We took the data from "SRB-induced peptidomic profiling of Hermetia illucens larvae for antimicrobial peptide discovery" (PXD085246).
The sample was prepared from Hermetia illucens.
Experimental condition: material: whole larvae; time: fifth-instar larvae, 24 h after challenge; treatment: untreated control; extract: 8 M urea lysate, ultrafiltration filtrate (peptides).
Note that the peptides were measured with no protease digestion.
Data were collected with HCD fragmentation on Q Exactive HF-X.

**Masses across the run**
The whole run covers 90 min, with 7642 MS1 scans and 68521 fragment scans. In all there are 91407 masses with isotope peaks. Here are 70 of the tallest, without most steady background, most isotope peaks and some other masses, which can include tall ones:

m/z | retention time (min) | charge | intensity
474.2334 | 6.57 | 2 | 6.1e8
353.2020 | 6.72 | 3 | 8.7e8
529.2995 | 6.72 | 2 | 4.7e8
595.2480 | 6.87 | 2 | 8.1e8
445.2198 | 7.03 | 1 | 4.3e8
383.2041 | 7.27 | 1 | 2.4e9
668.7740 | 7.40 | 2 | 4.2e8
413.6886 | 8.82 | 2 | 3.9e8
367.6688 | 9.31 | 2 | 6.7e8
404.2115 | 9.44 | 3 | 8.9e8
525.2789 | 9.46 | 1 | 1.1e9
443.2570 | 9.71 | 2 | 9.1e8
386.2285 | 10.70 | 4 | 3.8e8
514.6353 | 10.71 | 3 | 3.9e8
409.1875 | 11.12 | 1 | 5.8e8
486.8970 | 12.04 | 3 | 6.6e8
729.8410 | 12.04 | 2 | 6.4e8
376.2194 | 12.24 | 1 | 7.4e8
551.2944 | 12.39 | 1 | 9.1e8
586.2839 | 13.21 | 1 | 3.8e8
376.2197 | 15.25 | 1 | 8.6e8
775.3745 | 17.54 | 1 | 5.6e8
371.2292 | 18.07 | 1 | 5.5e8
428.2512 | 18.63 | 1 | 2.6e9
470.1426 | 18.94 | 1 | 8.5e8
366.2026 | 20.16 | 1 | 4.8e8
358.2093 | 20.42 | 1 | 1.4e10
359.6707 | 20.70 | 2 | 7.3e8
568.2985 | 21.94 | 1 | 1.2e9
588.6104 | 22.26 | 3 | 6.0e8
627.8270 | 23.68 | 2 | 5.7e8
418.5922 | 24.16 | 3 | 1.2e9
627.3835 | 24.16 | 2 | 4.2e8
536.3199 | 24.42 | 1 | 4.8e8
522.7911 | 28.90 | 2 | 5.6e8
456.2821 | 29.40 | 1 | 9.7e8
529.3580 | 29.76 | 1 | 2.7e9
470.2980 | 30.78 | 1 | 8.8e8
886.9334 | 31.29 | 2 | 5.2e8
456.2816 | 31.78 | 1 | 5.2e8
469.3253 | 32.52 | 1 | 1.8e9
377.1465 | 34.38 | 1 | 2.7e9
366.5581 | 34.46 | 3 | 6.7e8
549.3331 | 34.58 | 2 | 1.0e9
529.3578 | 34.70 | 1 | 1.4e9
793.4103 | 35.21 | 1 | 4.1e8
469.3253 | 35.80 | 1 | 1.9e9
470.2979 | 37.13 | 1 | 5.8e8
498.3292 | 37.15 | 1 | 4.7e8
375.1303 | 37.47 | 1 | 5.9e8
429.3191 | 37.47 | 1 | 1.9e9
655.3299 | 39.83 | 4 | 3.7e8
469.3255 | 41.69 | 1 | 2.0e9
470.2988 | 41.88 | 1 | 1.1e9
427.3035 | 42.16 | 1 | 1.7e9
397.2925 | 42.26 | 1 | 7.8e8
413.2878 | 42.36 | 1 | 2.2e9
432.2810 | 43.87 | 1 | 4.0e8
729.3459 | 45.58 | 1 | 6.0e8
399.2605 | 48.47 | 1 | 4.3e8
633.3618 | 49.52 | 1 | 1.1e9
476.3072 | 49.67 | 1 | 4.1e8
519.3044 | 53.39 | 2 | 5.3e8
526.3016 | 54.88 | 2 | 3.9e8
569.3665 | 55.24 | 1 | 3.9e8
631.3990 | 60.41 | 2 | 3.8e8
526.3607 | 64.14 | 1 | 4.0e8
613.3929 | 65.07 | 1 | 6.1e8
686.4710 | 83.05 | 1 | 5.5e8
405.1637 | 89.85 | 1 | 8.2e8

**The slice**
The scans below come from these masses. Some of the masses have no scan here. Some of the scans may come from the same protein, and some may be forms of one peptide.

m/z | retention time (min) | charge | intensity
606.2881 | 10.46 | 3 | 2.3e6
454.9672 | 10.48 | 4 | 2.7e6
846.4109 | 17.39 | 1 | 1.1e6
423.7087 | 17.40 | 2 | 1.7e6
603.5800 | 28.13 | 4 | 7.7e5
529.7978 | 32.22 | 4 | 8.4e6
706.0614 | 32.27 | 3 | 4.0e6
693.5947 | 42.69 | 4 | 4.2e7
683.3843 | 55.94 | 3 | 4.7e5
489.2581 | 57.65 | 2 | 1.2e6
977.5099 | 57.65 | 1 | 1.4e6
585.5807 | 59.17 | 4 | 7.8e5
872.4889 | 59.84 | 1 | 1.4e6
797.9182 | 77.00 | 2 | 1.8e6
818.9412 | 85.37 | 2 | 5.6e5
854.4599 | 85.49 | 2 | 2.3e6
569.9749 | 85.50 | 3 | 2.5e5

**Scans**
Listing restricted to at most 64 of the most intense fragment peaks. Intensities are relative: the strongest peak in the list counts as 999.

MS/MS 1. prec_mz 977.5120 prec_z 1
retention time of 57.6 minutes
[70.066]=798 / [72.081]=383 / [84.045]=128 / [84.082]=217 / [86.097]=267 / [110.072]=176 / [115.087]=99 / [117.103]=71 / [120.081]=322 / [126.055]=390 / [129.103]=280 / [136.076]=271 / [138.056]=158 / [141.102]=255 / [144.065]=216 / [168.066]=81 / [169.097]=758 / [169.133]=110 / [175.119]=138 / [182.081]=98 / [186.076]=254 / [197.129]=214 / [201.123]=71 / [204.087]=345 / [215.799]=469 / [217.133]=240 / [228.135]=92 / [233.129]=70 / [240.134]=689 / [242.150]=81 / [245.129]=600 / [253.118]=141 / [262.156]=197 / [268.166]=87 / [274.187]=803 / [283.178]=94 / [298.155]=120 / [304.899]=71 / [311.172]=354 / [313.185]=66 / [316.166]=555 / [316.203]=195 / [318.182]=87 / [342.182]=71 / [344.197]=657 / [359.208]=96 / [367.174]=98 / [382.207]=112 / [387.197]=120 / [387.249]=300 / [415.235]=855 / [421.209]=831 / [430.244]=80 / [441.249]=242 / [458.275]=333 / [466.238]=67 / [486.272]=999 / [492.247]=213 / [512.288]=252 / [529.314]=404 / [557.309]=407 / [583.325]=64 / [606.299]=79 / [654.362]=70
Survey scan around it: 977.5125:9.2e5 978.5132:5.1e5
Explained peaks: y2 +YA (253.12), y4 +PA (421.21), y5 +A (492.25), b2 +PV (197.13), b3 +A (268.17), b4 +F (415.24), b5 +A (486.27), b6 +A (557.31), b7 +P (654.36), a2 (169.13), a5 (458.28), a6 (529.31), int. AAP (240.13), int. AAPA (311.17), int. VAF (318.18), P immonium (70.07), V immonium (72.08), F immonium (120.08), Y immonium (136.08)
Matches: {"PVAFAAPAYA": "firm"}

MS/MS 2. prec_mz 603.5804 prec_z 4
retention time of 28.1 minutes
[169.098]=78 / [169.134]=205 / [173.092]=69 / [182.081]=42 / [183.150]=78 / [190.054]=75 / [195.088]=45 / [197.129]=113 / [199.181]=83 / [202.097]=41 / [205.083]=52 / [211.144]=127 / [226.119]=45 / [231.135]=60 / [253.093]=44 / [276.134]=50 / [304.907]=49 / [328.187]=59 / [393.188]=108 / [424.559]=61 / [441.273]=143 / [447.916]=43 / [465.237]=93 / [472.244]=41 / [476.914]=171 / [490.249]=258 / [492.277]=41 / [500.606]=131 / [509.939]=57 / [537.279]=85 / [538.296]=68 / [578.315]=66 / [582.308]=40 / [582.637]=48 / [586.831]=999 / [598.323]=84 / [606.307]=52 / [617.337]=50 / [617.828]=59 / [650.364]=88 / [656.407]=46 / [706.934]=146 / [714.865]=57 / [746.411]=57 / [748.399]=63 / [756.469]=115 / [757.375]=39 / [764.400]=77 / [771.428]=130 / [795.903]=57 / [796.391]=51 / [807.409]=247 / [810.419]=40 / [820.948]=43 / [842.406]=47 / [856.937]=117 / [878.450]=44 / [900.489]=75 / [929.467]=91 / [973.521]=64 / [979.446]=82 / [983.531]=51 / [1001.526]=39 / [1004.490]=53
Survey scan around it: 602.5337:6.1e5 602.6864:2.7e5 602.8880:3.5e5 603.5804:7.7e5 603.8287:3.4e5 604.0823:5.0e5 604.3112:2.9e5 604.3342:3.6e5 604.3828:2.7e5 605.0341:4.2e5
Explained peaks: y4 (490.25), y7 +PAI (771.43), b6 (537.28), b7 +L (650.36), b10 +PVH (983.53), b10²⁺ (492.28), b13²⁺ +GGH (617.83), b15²⁺ +HG (714.87), b15³⁺ (476.91), b16²⁺ +V (764.40), b16³⁺ (509.94), b17²⁺ +L (820.95), y4-H2O (472.24)
Matches: {"ASHGAILPVHGGHHGVLPAIPTHH-[-0.9840]": "good"}

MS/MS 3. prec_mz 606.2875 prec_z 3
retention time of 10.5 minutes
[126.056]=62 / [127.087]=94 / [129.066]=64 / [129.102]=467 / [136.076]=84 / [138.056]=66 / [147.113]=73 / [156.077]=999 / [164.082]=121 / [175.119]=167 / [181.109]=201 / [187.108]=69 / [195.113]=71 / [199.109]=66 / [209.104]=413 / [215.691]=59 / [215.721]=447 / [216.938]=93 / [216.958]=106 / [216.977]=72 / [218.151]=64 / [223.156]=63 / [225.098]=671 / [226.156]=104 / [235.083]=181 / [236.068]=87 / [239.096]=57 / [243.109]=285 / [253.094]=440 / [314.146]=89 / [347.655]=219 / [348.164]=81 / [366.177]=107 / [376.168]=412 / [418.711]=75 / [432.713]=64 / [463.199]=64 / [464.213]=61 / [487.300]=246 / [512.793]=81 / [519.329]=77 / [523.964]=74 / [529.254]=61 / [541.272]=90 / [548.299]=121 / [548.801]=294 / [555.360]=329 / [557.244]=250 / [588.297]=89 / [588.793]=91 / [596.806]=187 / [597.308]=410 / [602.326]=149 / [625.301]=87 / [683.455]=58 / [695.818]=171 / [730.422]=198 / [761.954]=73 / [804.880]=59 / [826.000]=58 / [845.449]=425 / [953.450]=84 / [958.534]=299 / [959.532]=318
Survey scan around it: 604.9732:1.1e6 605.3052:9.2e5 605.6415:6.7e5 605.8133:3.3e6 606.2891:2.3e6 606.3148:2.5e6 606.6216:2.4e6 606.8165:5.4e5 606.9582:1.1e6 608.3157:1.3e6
Explained peaks: y1 +H (156.08), y2 +S (243.11), y3 +A (314.15), y5 +NL (541.27), y9 (953.45), y15²⁺ (804.88), b2 +HA (209.10), b5 +GYQ (557.24), b6²⁺ +H (347.66), b7²⁺ +G (376.17), b8²⁺ +L (432.71), b13²⁺ (695.82), y2-H2O (225.10), a2 (181.11), a5 (529.25), Y immonium (136.08)
Matches: {"HAGYQHGLTSSHNLASH": "firm"}

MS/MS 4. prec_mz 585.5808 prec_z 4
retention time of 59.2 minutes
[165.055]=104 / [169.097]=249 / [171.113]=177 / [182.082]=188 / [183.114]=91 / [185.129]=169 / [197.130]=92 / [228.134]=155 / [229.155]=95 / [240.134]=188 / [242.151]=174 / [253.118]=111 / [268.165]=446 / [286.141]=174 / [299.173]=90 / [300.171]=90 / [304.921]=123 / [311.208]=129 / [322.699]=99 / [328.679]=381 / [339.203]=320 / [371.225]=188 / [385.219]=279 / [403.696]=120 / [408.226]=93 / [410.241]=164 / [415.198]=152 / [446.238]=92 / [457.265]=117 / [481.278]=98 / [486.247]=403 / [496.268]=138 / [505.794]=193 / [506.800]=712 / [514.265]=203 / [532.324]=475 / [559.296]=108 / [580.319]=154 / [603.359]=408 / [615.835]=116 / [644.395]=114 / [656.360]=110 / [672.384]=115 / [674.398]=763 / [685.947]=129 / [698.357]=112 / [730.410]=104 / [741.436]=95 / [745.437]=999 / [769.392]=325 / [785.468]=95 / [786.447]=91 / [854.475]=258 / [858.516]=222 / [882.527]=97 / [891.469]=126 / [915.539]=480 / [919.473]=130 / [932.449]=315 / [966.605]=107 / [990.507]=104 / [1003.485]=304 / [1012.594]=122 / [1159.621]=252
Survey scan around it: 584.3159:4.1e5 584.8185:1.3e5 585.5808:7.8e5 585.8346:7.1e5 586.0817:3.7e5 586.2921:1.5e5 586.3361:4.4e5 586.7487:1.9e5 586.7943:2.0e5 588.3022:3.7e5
Explained peaks: y5 (514.27), y9 (854.48), y10²⁺ +H (496.27), y12 +PA (1159.62), y12²⁺ (580.32), y13²⁺ +A (615.84), b5 (486.25), b6²⁺ +I (300.17), b7 +G (656.36), b7²⁺ (328.68), b8²⁺ +L (385.22), b9 +I (882.53), b10²⁺ +Q (505.79)
Matches: {"PPPGHIGLIQVAPAHGGLLHGSTL": "good"}

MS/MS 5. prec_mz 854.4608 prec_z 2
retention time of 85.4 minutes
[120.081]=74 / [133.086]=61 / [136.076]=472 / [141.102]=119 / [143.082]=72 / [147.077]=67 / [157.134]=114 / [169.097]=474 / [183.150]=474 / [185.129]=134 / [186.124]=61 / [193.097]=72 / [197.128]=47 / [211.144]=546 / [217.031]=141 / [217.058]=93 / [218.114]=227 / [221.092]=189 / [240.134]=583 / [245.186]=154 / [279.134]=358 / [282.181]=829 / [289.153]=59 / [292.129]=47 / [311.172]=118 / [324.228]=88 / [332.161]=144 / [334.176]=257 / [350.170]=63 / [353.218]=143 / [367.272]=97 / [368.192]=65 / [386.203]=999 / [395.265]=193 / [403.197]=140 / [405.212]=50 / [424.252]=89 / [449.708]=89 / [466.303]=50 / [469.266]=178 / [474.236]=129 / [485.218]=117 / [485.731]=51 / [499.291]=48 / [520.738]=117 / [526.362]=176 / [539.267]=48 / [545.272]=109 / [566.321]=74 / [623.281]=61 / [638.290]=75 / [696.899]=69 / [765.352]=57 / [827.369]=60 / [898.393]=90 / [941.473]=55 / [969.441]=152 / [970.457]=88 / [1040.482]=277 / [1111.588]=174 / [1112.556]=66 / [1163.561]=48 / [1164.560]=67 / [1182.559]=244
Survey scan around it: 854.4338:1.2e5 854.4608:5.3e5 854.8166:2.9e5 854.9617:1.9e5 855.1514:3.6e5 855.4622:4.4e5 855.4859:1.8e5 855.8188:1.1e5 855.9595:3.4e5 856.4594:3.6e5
Explained peaks: y2 +LL (245.19), y5 +PLA (526.36), b2 +AA (143.08), b3 +P (240.13), b4 +A (311.17), b5 +Y (474.24), b6 +A (545.27), b8 +GY (765.35), b10 +GF (969.44), b11 +A (1040.48), b13 +AA (1182.56), b13-H2O (1164.56), int. APL (282.18), int. YAG (292.13), int. PAY (332.16), int. AAPL (353.22), int. PLAL (395.27), int. APAY (403.20), int. PAYAGY (623.28), F immonium (120.08), Y immonium (136.08)
Matches: {"AAPAYAGYGFAAAPLALL": "firm"}

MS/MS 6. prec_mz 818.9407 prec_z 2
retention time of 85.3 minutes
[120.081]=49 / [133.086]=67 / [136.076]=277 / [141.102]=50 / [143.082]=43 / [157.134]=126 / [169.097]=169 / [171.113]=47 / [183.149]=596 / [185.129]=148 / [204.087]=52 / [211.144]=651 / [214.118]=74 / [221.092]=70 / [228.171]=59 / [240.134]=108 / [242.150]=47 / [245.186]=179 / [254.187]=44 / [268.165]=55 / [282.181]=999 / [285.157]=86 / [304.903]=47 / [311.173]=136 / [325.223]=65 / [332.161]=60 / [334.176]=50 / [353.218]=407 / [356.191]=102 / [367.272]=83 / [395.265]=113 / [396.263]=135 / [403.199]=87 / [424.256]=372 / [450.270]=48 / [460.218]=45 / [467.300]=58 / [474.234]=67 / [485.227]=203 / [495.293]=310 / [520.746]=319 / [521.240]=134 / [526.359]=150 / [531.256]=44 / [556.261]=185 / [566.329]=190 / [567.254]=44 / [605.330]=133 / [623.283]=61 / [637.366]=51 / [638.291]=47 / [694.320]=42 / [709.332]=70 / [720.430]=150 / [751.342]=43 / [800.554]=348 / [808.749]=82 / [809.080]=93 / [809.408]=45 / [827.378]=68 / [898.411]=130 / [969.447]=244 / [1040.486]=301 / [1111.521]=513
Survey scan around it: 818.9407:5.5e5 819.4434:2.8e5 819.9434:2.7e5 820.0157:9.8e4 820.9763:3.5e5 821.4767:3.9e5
Relative to scan 5, the neutral mass is about 71.04 Da lighter. Recurring here: that scan's y2 and y5. Shifted by that mass: scan 5's b3 to 169.10 (b2 here), b4 to 240.13 (b3 here), b5 to 403.20 (b4 here), b6 to 474.23 (b5 here), b8 to 694.32 (b7 here).
Explained peaks: y2 +LL (245.19), y5 +PLA (526.36), b2 +AP (169.10), b3 +A (240.13), b4 +Y (403.20), b5 +A (474.23), b6 +G (531.26), b7 +Y (694.32), b8 +G (751.34), b9 +F (898.41), b10 +A (969.45), b11 +A (1040.49), b12 +A (1111.52), a2 (141.10), int. AAA (214.12), int. APL (282.18), int. AAAP (311.17), int. PAY (332.16), int. AAPL (353.22), int. PLAL (395.27), int. PAYAG (460.22), int. PAYAGY (623.28), F immonium (120.08), Y immonium (136.08)
Matches: {"APAYAGYGFAAAPLALL": "firm"}

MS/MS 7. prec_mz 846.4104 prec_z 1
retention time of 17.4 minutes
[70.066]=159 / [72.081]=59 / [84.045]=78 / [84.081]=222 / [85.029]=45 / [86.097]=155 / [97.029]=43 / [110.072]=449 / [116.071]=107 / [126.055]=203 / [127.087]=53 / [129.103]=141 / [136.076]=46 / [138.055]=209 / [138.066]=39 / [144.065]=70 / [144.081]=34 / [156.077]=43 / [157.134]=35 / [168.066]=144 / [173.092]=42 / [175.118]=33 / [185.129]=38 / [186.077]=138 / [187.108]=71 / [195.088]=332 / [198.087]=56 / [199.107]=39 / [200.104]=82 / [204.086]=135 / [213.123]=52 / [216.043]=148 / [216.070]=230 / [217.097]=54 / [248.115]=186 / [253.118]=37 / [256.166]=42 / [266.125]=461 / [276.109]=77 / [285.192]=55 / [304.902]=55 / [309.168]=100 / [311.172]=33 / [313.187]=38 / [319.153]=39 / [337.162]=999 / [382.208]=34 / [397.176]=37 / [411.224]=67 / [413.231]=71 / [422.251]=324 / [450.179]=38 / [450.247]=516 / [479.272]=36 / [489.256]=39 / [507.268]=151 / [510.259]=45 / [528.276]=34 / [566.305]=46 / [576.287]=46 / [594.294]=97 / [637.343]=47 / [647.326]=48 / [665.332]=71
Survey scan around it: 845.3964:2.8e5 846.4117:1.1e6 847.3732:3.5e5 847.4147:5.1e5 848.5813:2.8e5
Explained peaks: y2 +AY (253.12), y4 +GS (397.18), y5 +I (510.26), b2 +HG (195.09), b3 +A (266.13), b4 +A (337.16), b5 +I (450.25), b6 +G (507.27), b7 +S (594.29), b8 +A (665.33), b4-H2O (319.15), b6-H2O (489.26), b7-H2O (576.29), b8-H2O (647.33), a4 (309.17), a5 (422.25), a6 (479.27), a7 (566.31), a8 (637.34), int. AI-CO (157.13), int. AI (185.13), int. GAA (200.10), int. AAI (256.17), int. GAAI (313.19), L/I immonium (86.10), H immonium (110.07), Y immonium (136.08)
Matches: {"HGAAIGSAY": "firm"}

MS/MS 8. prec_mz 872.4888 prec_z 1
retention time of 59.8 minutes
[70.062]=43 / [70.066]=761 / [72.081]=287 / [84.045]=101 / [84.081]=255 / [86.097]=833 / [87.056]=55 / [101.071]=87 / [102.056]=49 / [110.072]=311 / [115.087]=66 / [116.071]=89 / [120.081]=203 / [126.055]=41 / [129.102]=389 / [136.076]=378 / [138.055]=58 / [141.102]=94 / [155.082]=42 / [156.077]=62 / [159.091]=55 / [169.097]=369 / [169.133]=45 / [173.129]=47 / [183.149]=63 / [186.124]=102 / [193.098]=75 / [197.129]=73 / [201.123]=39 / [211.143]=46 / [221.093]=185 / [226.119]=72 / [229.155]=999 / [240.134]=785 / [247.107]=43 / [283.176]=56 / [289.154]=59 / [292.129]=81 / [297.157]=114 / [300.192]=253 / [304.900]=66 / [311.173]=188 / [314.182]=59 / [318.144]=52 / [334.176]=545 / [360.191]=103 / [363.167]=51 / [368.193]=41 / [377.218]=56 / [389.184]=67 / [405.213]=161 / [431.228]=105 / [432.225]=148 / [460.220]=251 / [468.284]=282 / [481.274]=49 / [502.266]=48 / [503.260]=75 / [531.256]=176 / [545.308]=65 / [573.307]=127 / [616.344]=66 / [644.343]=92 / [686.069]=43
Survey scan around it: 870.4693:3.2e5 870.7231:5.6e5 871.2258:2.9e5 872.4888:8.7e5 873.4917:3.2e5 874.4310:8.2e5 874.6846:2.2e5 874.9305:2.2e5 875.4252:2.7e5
Explained peaks: y2 +PL (229.16), y3 +A (300.19), y5 +PA (468.28), b2 +GY (221.09), b3 +I (334.18), b4 +A (405.21), b5 +P (502.27), b6 +A (573.31), b7 +A (644.34), y2-H2O (211.14), a2 (193.10), a4 (377.22), a6 (545.31), a7 (616.34), int. AP-CO (141.10), int. AP (169.10), int. APA (240.13), int. APAA (311.17), P immonium (70.07), L/I immonium (86.10), Y immonium (136.08)
Matches: {"GYIAPAAPL": "good"}

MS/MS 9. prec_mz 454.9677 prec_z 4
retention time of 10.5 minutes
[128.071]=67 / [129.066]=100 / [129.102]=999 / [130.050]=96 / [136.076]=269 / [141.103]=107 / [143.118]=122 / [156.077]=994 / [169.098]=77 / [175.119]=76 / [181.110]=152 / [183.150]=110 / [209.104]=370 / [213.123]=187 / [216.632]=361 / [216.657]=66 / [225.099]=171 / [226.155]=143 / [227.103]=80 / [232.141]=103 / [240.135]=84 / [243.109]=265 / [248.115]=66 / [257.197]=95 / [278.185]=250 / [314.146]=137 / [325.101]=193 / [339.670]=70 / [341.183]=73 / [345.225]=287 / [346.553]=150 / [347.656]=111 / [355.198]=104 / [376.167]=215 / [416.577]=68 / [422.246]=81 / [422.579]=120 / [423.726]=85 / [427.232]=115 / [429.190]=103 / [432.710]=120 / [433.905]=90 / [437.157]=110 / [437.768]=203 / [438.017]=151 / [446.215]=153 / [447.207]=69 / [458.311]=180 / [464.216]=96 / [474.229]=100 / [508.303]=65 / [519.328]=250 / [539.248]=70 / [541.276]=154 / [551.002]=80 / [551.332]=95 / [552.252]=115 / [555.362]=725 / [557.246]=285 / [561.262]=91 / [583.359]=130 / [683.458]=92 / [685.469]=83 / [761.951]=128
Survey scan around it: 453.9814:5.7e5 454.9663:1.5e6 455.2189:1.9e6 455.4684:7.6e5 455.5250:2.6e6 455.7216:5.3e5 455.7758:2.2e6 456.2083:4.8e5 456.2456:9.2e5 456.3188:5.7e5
The same neutral mass as scan 3, in a different charge state and at about the same time. Recurring here: scan 3's b5, b6²⁺, b7²⁺, b8²⁺, y1, y2, y3 and y5.
Explained peaks: y1 +H (156.08), y2 +S (243.11), y3 +A (314.15), y4 +L (427.23), y5 +N (541.28), y6²⁺ +H (339.67), b2 +HA (209.10), b4 +GY (429.19), b5 +Q (557.25), b6²⁺ +H (347.66), b7²⁺ +G (376.17), b8²⁺ +L (432.71), b13³⁺ (464.22), y2-H2O (225.10), b3-H2O (248.12), b9-H2O²⁺ (474.23), b11-H2O²⁺ (561.26), a2 (181.11), Y immonium (136.08)
Matches: {"HAGYQHGLTSSHNLASH": "firm"}
Further peaks fit a co-eluting peptide: APKKVEEPEKKPLIGR/4 at m/z 455.53, with b2 (169.10), y1 (175.12), y2 (232.14), y3 (345.23), y4 (458.31), y5 (555.36), y6 (683.46)

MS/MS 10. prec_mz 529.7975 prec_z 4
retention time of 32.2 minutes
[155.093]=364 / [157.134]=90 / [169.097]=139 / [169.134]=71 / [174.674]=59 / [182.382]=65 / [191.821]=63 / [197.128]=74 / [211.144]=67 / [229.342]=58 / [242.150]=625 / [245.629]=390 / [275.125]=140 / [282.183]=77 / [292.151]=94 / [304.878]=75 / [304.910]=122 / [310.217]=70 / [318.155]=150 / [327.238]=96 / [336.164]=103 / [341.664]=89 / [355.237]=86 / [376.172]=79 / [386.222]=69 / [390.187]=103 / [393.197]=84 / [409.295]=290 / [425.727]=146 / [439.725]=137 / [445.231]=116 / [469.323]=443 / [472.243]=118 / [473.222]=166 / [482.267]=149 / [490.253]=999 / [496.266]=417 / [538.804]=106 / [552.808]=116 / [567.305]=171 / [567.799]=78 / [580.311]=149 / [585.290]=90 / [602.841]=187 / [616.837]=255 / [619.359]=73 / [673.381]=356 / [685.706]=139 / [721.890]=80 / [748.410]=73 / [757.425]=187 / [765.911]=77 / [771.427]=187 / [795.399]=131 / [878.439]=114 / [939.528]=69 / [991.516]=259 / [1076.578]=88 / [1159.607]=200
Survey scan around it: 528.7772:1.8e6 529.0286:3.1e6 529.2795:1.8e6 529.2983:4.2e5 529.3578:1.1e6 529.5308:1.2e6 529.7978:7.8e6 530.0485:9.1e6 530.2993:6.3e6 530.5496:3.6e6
Compared with scan 2, the neutral mass is about 295.13 Da lighter. Recurring here: scan 2's y4 and y7. Shifted by that mass, divided by the ion's charge: scan 2's b6 to 242.15 (b3 here), b7 to 355.24 (b4 here), b15²⁺ to 567.31 (b12²⁺ here), b16²⁺ to 616.84 (b13²⁺ here), b17²⁺ to 673.38 (b14²⁺ here).
Explained peaks: y1 +H-[-0.9840] (155.09), y2 +H (292.15), y3 +T (393.20), y4 +P (490.25), y4²⁺ (245.63), y7 +PAI (771.43), y7²⁺ (386.22), b3 +GAI (242.15), b4 +L (355.24), b10 (939.53), b11 +H (1076.58), b12²⁺ +G (567.31), b13²⁺ +V (616.84), b14²⁺ +L (673.38), b16²⁺ +PA (757.43), y4-H2O (472.24), b16-H2O²⁺ (748.41), a4 (327.24), int. PA (169.10), int. PV-CO (169.13), int. PV (197.13), int. LP (211.14), int. HH (275.13), int. LPA (282.18), int. PTH-H2O (318.16), int. PTH (336.16), int. PVHGGH (585.29)
Matches: {"GAILPVHGGHHGVLPAIPTHH-[-0.9840]": "firm"}

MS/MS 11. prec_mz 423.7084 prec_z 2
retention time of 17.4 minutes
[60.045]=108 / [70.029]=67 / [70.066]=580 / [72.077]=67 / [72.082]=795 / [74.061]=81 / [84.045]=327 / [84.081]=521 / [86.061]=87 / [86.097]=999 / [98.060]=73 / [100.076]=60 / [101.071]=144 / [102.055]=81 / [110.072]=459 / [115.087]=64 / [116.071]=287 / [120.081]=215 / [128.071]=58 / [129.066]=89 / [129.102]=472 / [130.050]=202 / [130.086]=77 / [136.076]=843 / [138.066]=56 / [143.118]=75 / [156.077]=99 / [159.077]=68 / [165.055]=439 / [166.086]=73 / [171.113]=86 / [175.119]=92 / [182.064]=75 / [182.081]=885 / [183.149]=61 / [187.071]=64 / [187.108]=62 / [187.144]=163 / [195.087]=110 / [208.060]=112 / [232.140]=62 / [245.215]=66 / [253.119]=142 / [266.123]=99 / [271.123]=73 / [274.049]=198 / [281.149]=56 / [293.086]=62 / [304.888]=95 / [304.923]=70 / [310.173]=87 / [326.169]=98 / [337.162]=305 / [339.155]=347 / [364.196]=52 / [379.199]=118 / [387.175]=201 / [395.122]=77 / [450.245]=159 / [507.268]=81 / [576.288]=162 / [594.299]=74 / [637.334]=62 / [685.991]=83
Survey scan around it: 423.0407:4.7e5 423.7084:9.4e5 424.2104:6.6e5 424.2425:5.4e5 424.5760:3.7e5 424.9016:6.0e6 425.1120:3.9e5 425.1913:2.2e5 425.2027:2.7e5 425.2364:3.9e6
The same neutral mass as scan 7, in a different charge state and at about the same time. The peaks in common include scan 7's b2, b3, b4, b5, b6, b7 and y2.
Explained peaks: y1 +Y (182.08), y2 +A (253.12), b2 +HG (195.09), b3 +A (266.12), b4 +A (337.16), b5 +I (450.25), b6 +G (507.27), b7 +S (594.30), b7-H2O (576.29), S immonium (60.05), L/I immonium (86.10), H immonium (110.07), Y immonium (136.08)
Matches: {"HGAAIGSAY": "firm"}

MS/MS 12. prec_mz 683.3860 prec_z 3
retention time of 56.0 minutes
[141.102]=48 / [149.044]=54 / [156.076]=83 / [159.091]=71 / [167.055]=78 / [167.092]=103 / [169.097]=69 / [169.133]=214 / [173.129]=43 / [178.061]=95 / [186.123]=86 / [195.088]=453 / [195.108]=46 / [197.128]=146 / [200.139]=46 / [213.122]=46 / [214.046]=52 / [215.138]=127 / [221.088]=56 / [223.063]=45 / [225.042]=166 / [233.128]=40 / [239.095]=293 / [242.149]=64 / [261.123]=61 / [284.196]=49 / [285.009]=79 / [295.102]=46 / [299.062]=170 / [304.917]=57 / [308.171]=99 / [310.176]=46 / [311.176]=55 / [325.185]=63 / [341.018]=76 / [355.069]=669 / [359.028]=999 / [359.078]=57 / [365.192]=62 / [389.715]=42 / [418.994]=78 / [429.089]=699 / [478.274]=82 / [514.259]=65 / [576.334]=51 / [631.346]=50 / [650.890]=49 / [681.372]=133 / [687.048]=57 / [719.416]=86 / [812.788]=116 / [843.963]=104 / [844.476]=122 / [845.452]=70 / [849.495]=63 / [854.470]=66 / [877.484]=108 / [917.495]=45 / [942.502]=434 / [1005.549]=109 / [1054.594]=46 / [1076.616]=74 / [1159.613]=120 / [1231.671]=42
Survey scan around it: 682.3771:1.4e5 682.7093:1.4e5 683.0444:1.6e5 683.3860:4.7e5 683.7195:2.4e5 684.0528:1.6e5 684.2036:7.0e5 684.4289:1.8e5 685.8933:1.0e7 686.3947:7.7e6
Against scan 4, this peptide measures about 291.16 Da lighter. The peaks in common include that scan's y5, y9 and y12. Shifted by that mass: that scan's b5 to 195.09 (b2 here), b7 to 365.19 (b4 here).
Explained peaks: y5 (514.26), y9 (854.47), y12 +PAH (1159.61), b2 +GH (195.09), b3 +I (308.17), b4 +G (365.19), b5 +L (478.27), b7 +IQ (719.42), y2-H2O (215.14), a2 (167.09)
Matches: {"GHIGLIQVAPAHGGLLHGSTL": "good"}

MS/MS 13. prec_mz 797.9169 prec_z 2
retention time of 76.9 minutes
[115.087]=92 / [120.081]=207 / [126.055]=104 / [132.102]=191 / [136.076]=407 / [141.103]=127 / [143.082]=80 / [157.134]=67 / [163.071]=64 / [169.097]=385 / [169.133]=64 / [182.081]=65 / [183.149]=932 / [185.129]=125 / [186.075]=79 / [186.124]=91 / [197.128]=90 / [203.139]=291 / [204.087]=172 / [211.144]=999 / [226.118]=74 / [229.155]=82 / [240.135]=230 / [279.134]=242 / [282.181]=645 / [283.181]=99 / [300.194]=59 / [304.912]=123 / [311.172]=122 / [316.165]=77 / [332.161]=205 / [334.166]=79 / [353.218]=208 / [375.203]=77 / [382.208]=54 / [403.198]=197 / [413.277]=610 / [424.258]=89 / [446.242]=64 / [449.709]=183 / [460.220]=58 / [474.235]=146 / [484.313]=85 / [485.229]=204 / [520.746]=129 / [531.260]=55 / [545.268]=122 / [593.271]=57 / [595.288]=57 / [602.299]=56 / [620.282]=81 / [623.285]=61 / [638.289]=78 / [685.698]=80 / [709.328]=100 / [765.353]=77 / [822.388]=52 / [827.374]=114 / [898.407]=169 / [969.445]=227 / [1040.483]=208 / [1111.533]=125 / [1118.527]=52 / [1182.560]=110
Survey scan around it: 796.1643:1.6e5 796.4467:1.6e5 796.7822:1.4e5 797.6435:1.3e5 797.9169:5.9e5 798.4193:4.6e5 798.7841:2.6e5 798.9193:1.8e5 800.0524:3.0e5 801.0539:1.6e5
Relative to scan 5, this peptide measures about 113.09 Da lighter. The peaks in common include that scan's b3, b4, b5, b6, b8, b10, b11 and b13. Shifted by that mass: that scan's y2 to 132.10 (y1 here), y5 to 413.28 (y4 here).
Explained peaks: y1 +L (132.10), y2 +A (203.14), y4 +PL (413.28), y5 +A (484.31), b2 +AA (143.08), b3 +P (240.14), b4 +A (311.17), b5 +Y (474.24), b6 +A (545.27), b7 +G (602.30), b8 +Y (765.35), b9 +G (822.39), b10 +F (969.45), b11 +A (1040.48), b12 +A (1111.53), b13 +A (1182.56), y2-H2O (185.13), a2 (115.09), a5 (446.24), int. APL (282.18), int. PAY (332.16), int. AAPL (353.22), int. APAY (403.20), int. PAYAG (460.22), int. PAYAGY (623.29), F immonium (120.08), Y immonium (136.08)
Matches: {"AAPAYAGYGFAAAPLAL": "firm"}

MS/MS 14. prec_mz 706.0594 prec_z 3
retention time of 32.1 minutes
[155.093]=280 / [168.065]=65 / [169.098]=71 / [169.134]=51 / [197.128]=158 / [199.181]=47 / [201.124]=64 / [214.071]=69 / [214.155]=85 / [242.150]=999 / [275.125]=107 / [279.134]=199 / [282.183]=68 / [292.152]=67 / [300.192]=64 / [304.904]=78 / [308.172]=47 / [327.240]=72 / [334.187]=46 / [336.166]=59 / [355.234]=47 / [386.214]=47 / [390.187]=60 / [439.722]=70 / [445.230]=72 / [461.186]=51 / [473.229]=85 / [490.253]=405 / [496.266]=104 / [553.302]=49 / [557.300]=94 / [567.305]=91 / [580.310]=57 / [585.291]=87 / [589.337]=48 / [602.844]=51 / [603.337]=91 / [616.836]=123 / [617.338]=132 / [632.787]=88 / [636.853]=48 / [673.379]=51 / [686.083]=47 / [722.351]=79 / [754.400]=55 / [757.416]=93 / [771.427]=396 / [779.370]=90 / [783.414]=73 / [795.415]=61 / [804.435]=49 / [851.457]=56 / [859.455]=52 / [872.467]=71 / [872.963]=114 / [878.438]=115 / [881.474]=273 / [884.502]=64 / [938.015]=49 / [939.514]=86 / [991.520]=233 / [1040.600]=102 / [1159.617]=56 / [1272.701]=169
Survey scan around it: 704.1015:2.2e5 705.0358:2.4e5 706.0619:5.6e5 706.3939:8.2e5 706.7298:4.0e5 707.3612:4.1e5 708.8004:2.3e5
The same neutral mass as scan 10, in a different charge state and at about the same time. The peaks in common include scan 10's b13²⁺, b14²⁺, b16²⁺, y1, y2, y4, y7 and y7²⁺.
Explained peaks: y1 +H-[-0.9840] (155.09), y2 +H (292.15), y4 +PT (490.25), y5 +I (603.34), y7 +PA (771.43), y7²⁺ (386.21), y10 +GVL (1040.60), y11²⁺ +H (589.34), y15²⁺ (783.41), y17²⁺ +PV (881.47), y18²⁺ +L (938.02), b3 +GAI (242.15), b4 +L (355.23), b10 (939.51), b12²⁺ +HG (567.31), b13²⁺ +V (616.84), b14²⁺ +L (673.38), b16²⁺ +PA (757.42), y17-H2O²⁺ (872.47), a3 (214.16), a4 (327.24), int. PA (169.10), int. PV-CO (169.13), int. PV (197.13), int. HH (275.13), int. LPA (282.18), int. PVH (334.19), int. PTH (336.17), int. PVHGGH (585.29), int. PAIPTH (617.34), y17-H2O²⁺ iso1 (872.96)
Matches: {"GAILPVHGGHHGVLPAIPTHH-[-0.9840]": "firm"}

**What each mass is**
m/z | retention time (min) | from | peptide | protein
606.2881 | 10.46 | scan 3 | HAGYQHGLTSSHNLASH | Uncharacterized protein (A0A7R8UHD0)
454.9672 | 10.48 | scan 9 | HAGYQHGLTSSHNLASH | Uncharacterized protein (A0A7R8UHD0)
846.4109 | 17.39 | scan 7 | HGAAIGSAY | Uncharacterized protein (A0A7R8UHD0)
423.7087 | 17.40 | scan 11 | HGAAIGSAY | Uncharacterized protein (A0A7R8UHD0)
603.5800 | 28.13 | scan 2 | ASHGAILPVHGGHHGVLPAIPTHH-[-0.9840] | Uncharacterized protein (A0A7R8UHD0)
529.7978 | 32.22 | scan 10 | GAILPVHGGHHGVLPAIPTHH-[-0.9840] | Uncharacterized protein (A0A7R8UHD0)
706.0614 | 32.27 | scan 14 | GAILPVHGGHHGVLPAIPTHH-[-0.9840] | Uncharacterized protein (A0A7R8UHD0)
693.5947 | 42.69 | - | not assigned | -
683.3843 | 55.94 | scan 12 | GHIGLIQVAPAHGGLLHGSTL | Uncharacterized protein (A0A7R8UHD0)
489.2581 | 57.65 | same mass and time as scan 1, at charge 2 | PVAFAAPAYA | Cuticle protein 16.5 (A0A7R8UIR4)
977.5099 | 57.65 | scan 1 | PVAFAAPAYA | Cuticle protein 16.5 (A0A7R8UIR4)
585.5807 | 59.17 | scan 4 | PPPGHIGLIQVAPAHGGLLHGSTL | Uncharacterized protein (A0A7R8UHD0)
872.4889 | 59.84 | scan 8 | GYIAPAAPL | Cuticle protein 16.5 (A0A7R8UIR4)
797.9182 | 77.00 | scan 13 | AAPAYAGYGFAAAPLAL | Cuticle protein 16.5 (A0A7R8UIR4)
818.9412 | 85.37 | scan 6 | APAYAGYGFAAAPLALL | Cuticle protein 16.5 (A0A7R8UIR4)
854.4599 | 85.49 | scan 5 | AAPAYAGYGFAAAPLALL | Cuticle protein 16.5 (A0A7R8UIR4)
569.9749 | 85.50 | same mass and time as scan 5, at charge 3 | AAPAYAGYGFAAAPLALL | Cuticle protein 16.5 (A0A7R8UIR4)

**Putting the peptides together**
- Scans 1, 5, 6, 8 and 13: 5 peptides of Cuticle protein 16.5 (HERILL_LOCUS4715, A0A7R8UIR4). These scans cover residues 17-25 and 82-103 of its 109 residues.
- Scans 2, 3, 4, 7, 9, 10, 11, 12 and 14: 6 peptides of Uncharacterized protein (HERILL_LOCUS4051, A0A7R8UHD0). These scans cover residues 18-41 and 61-107 of its 109 residues.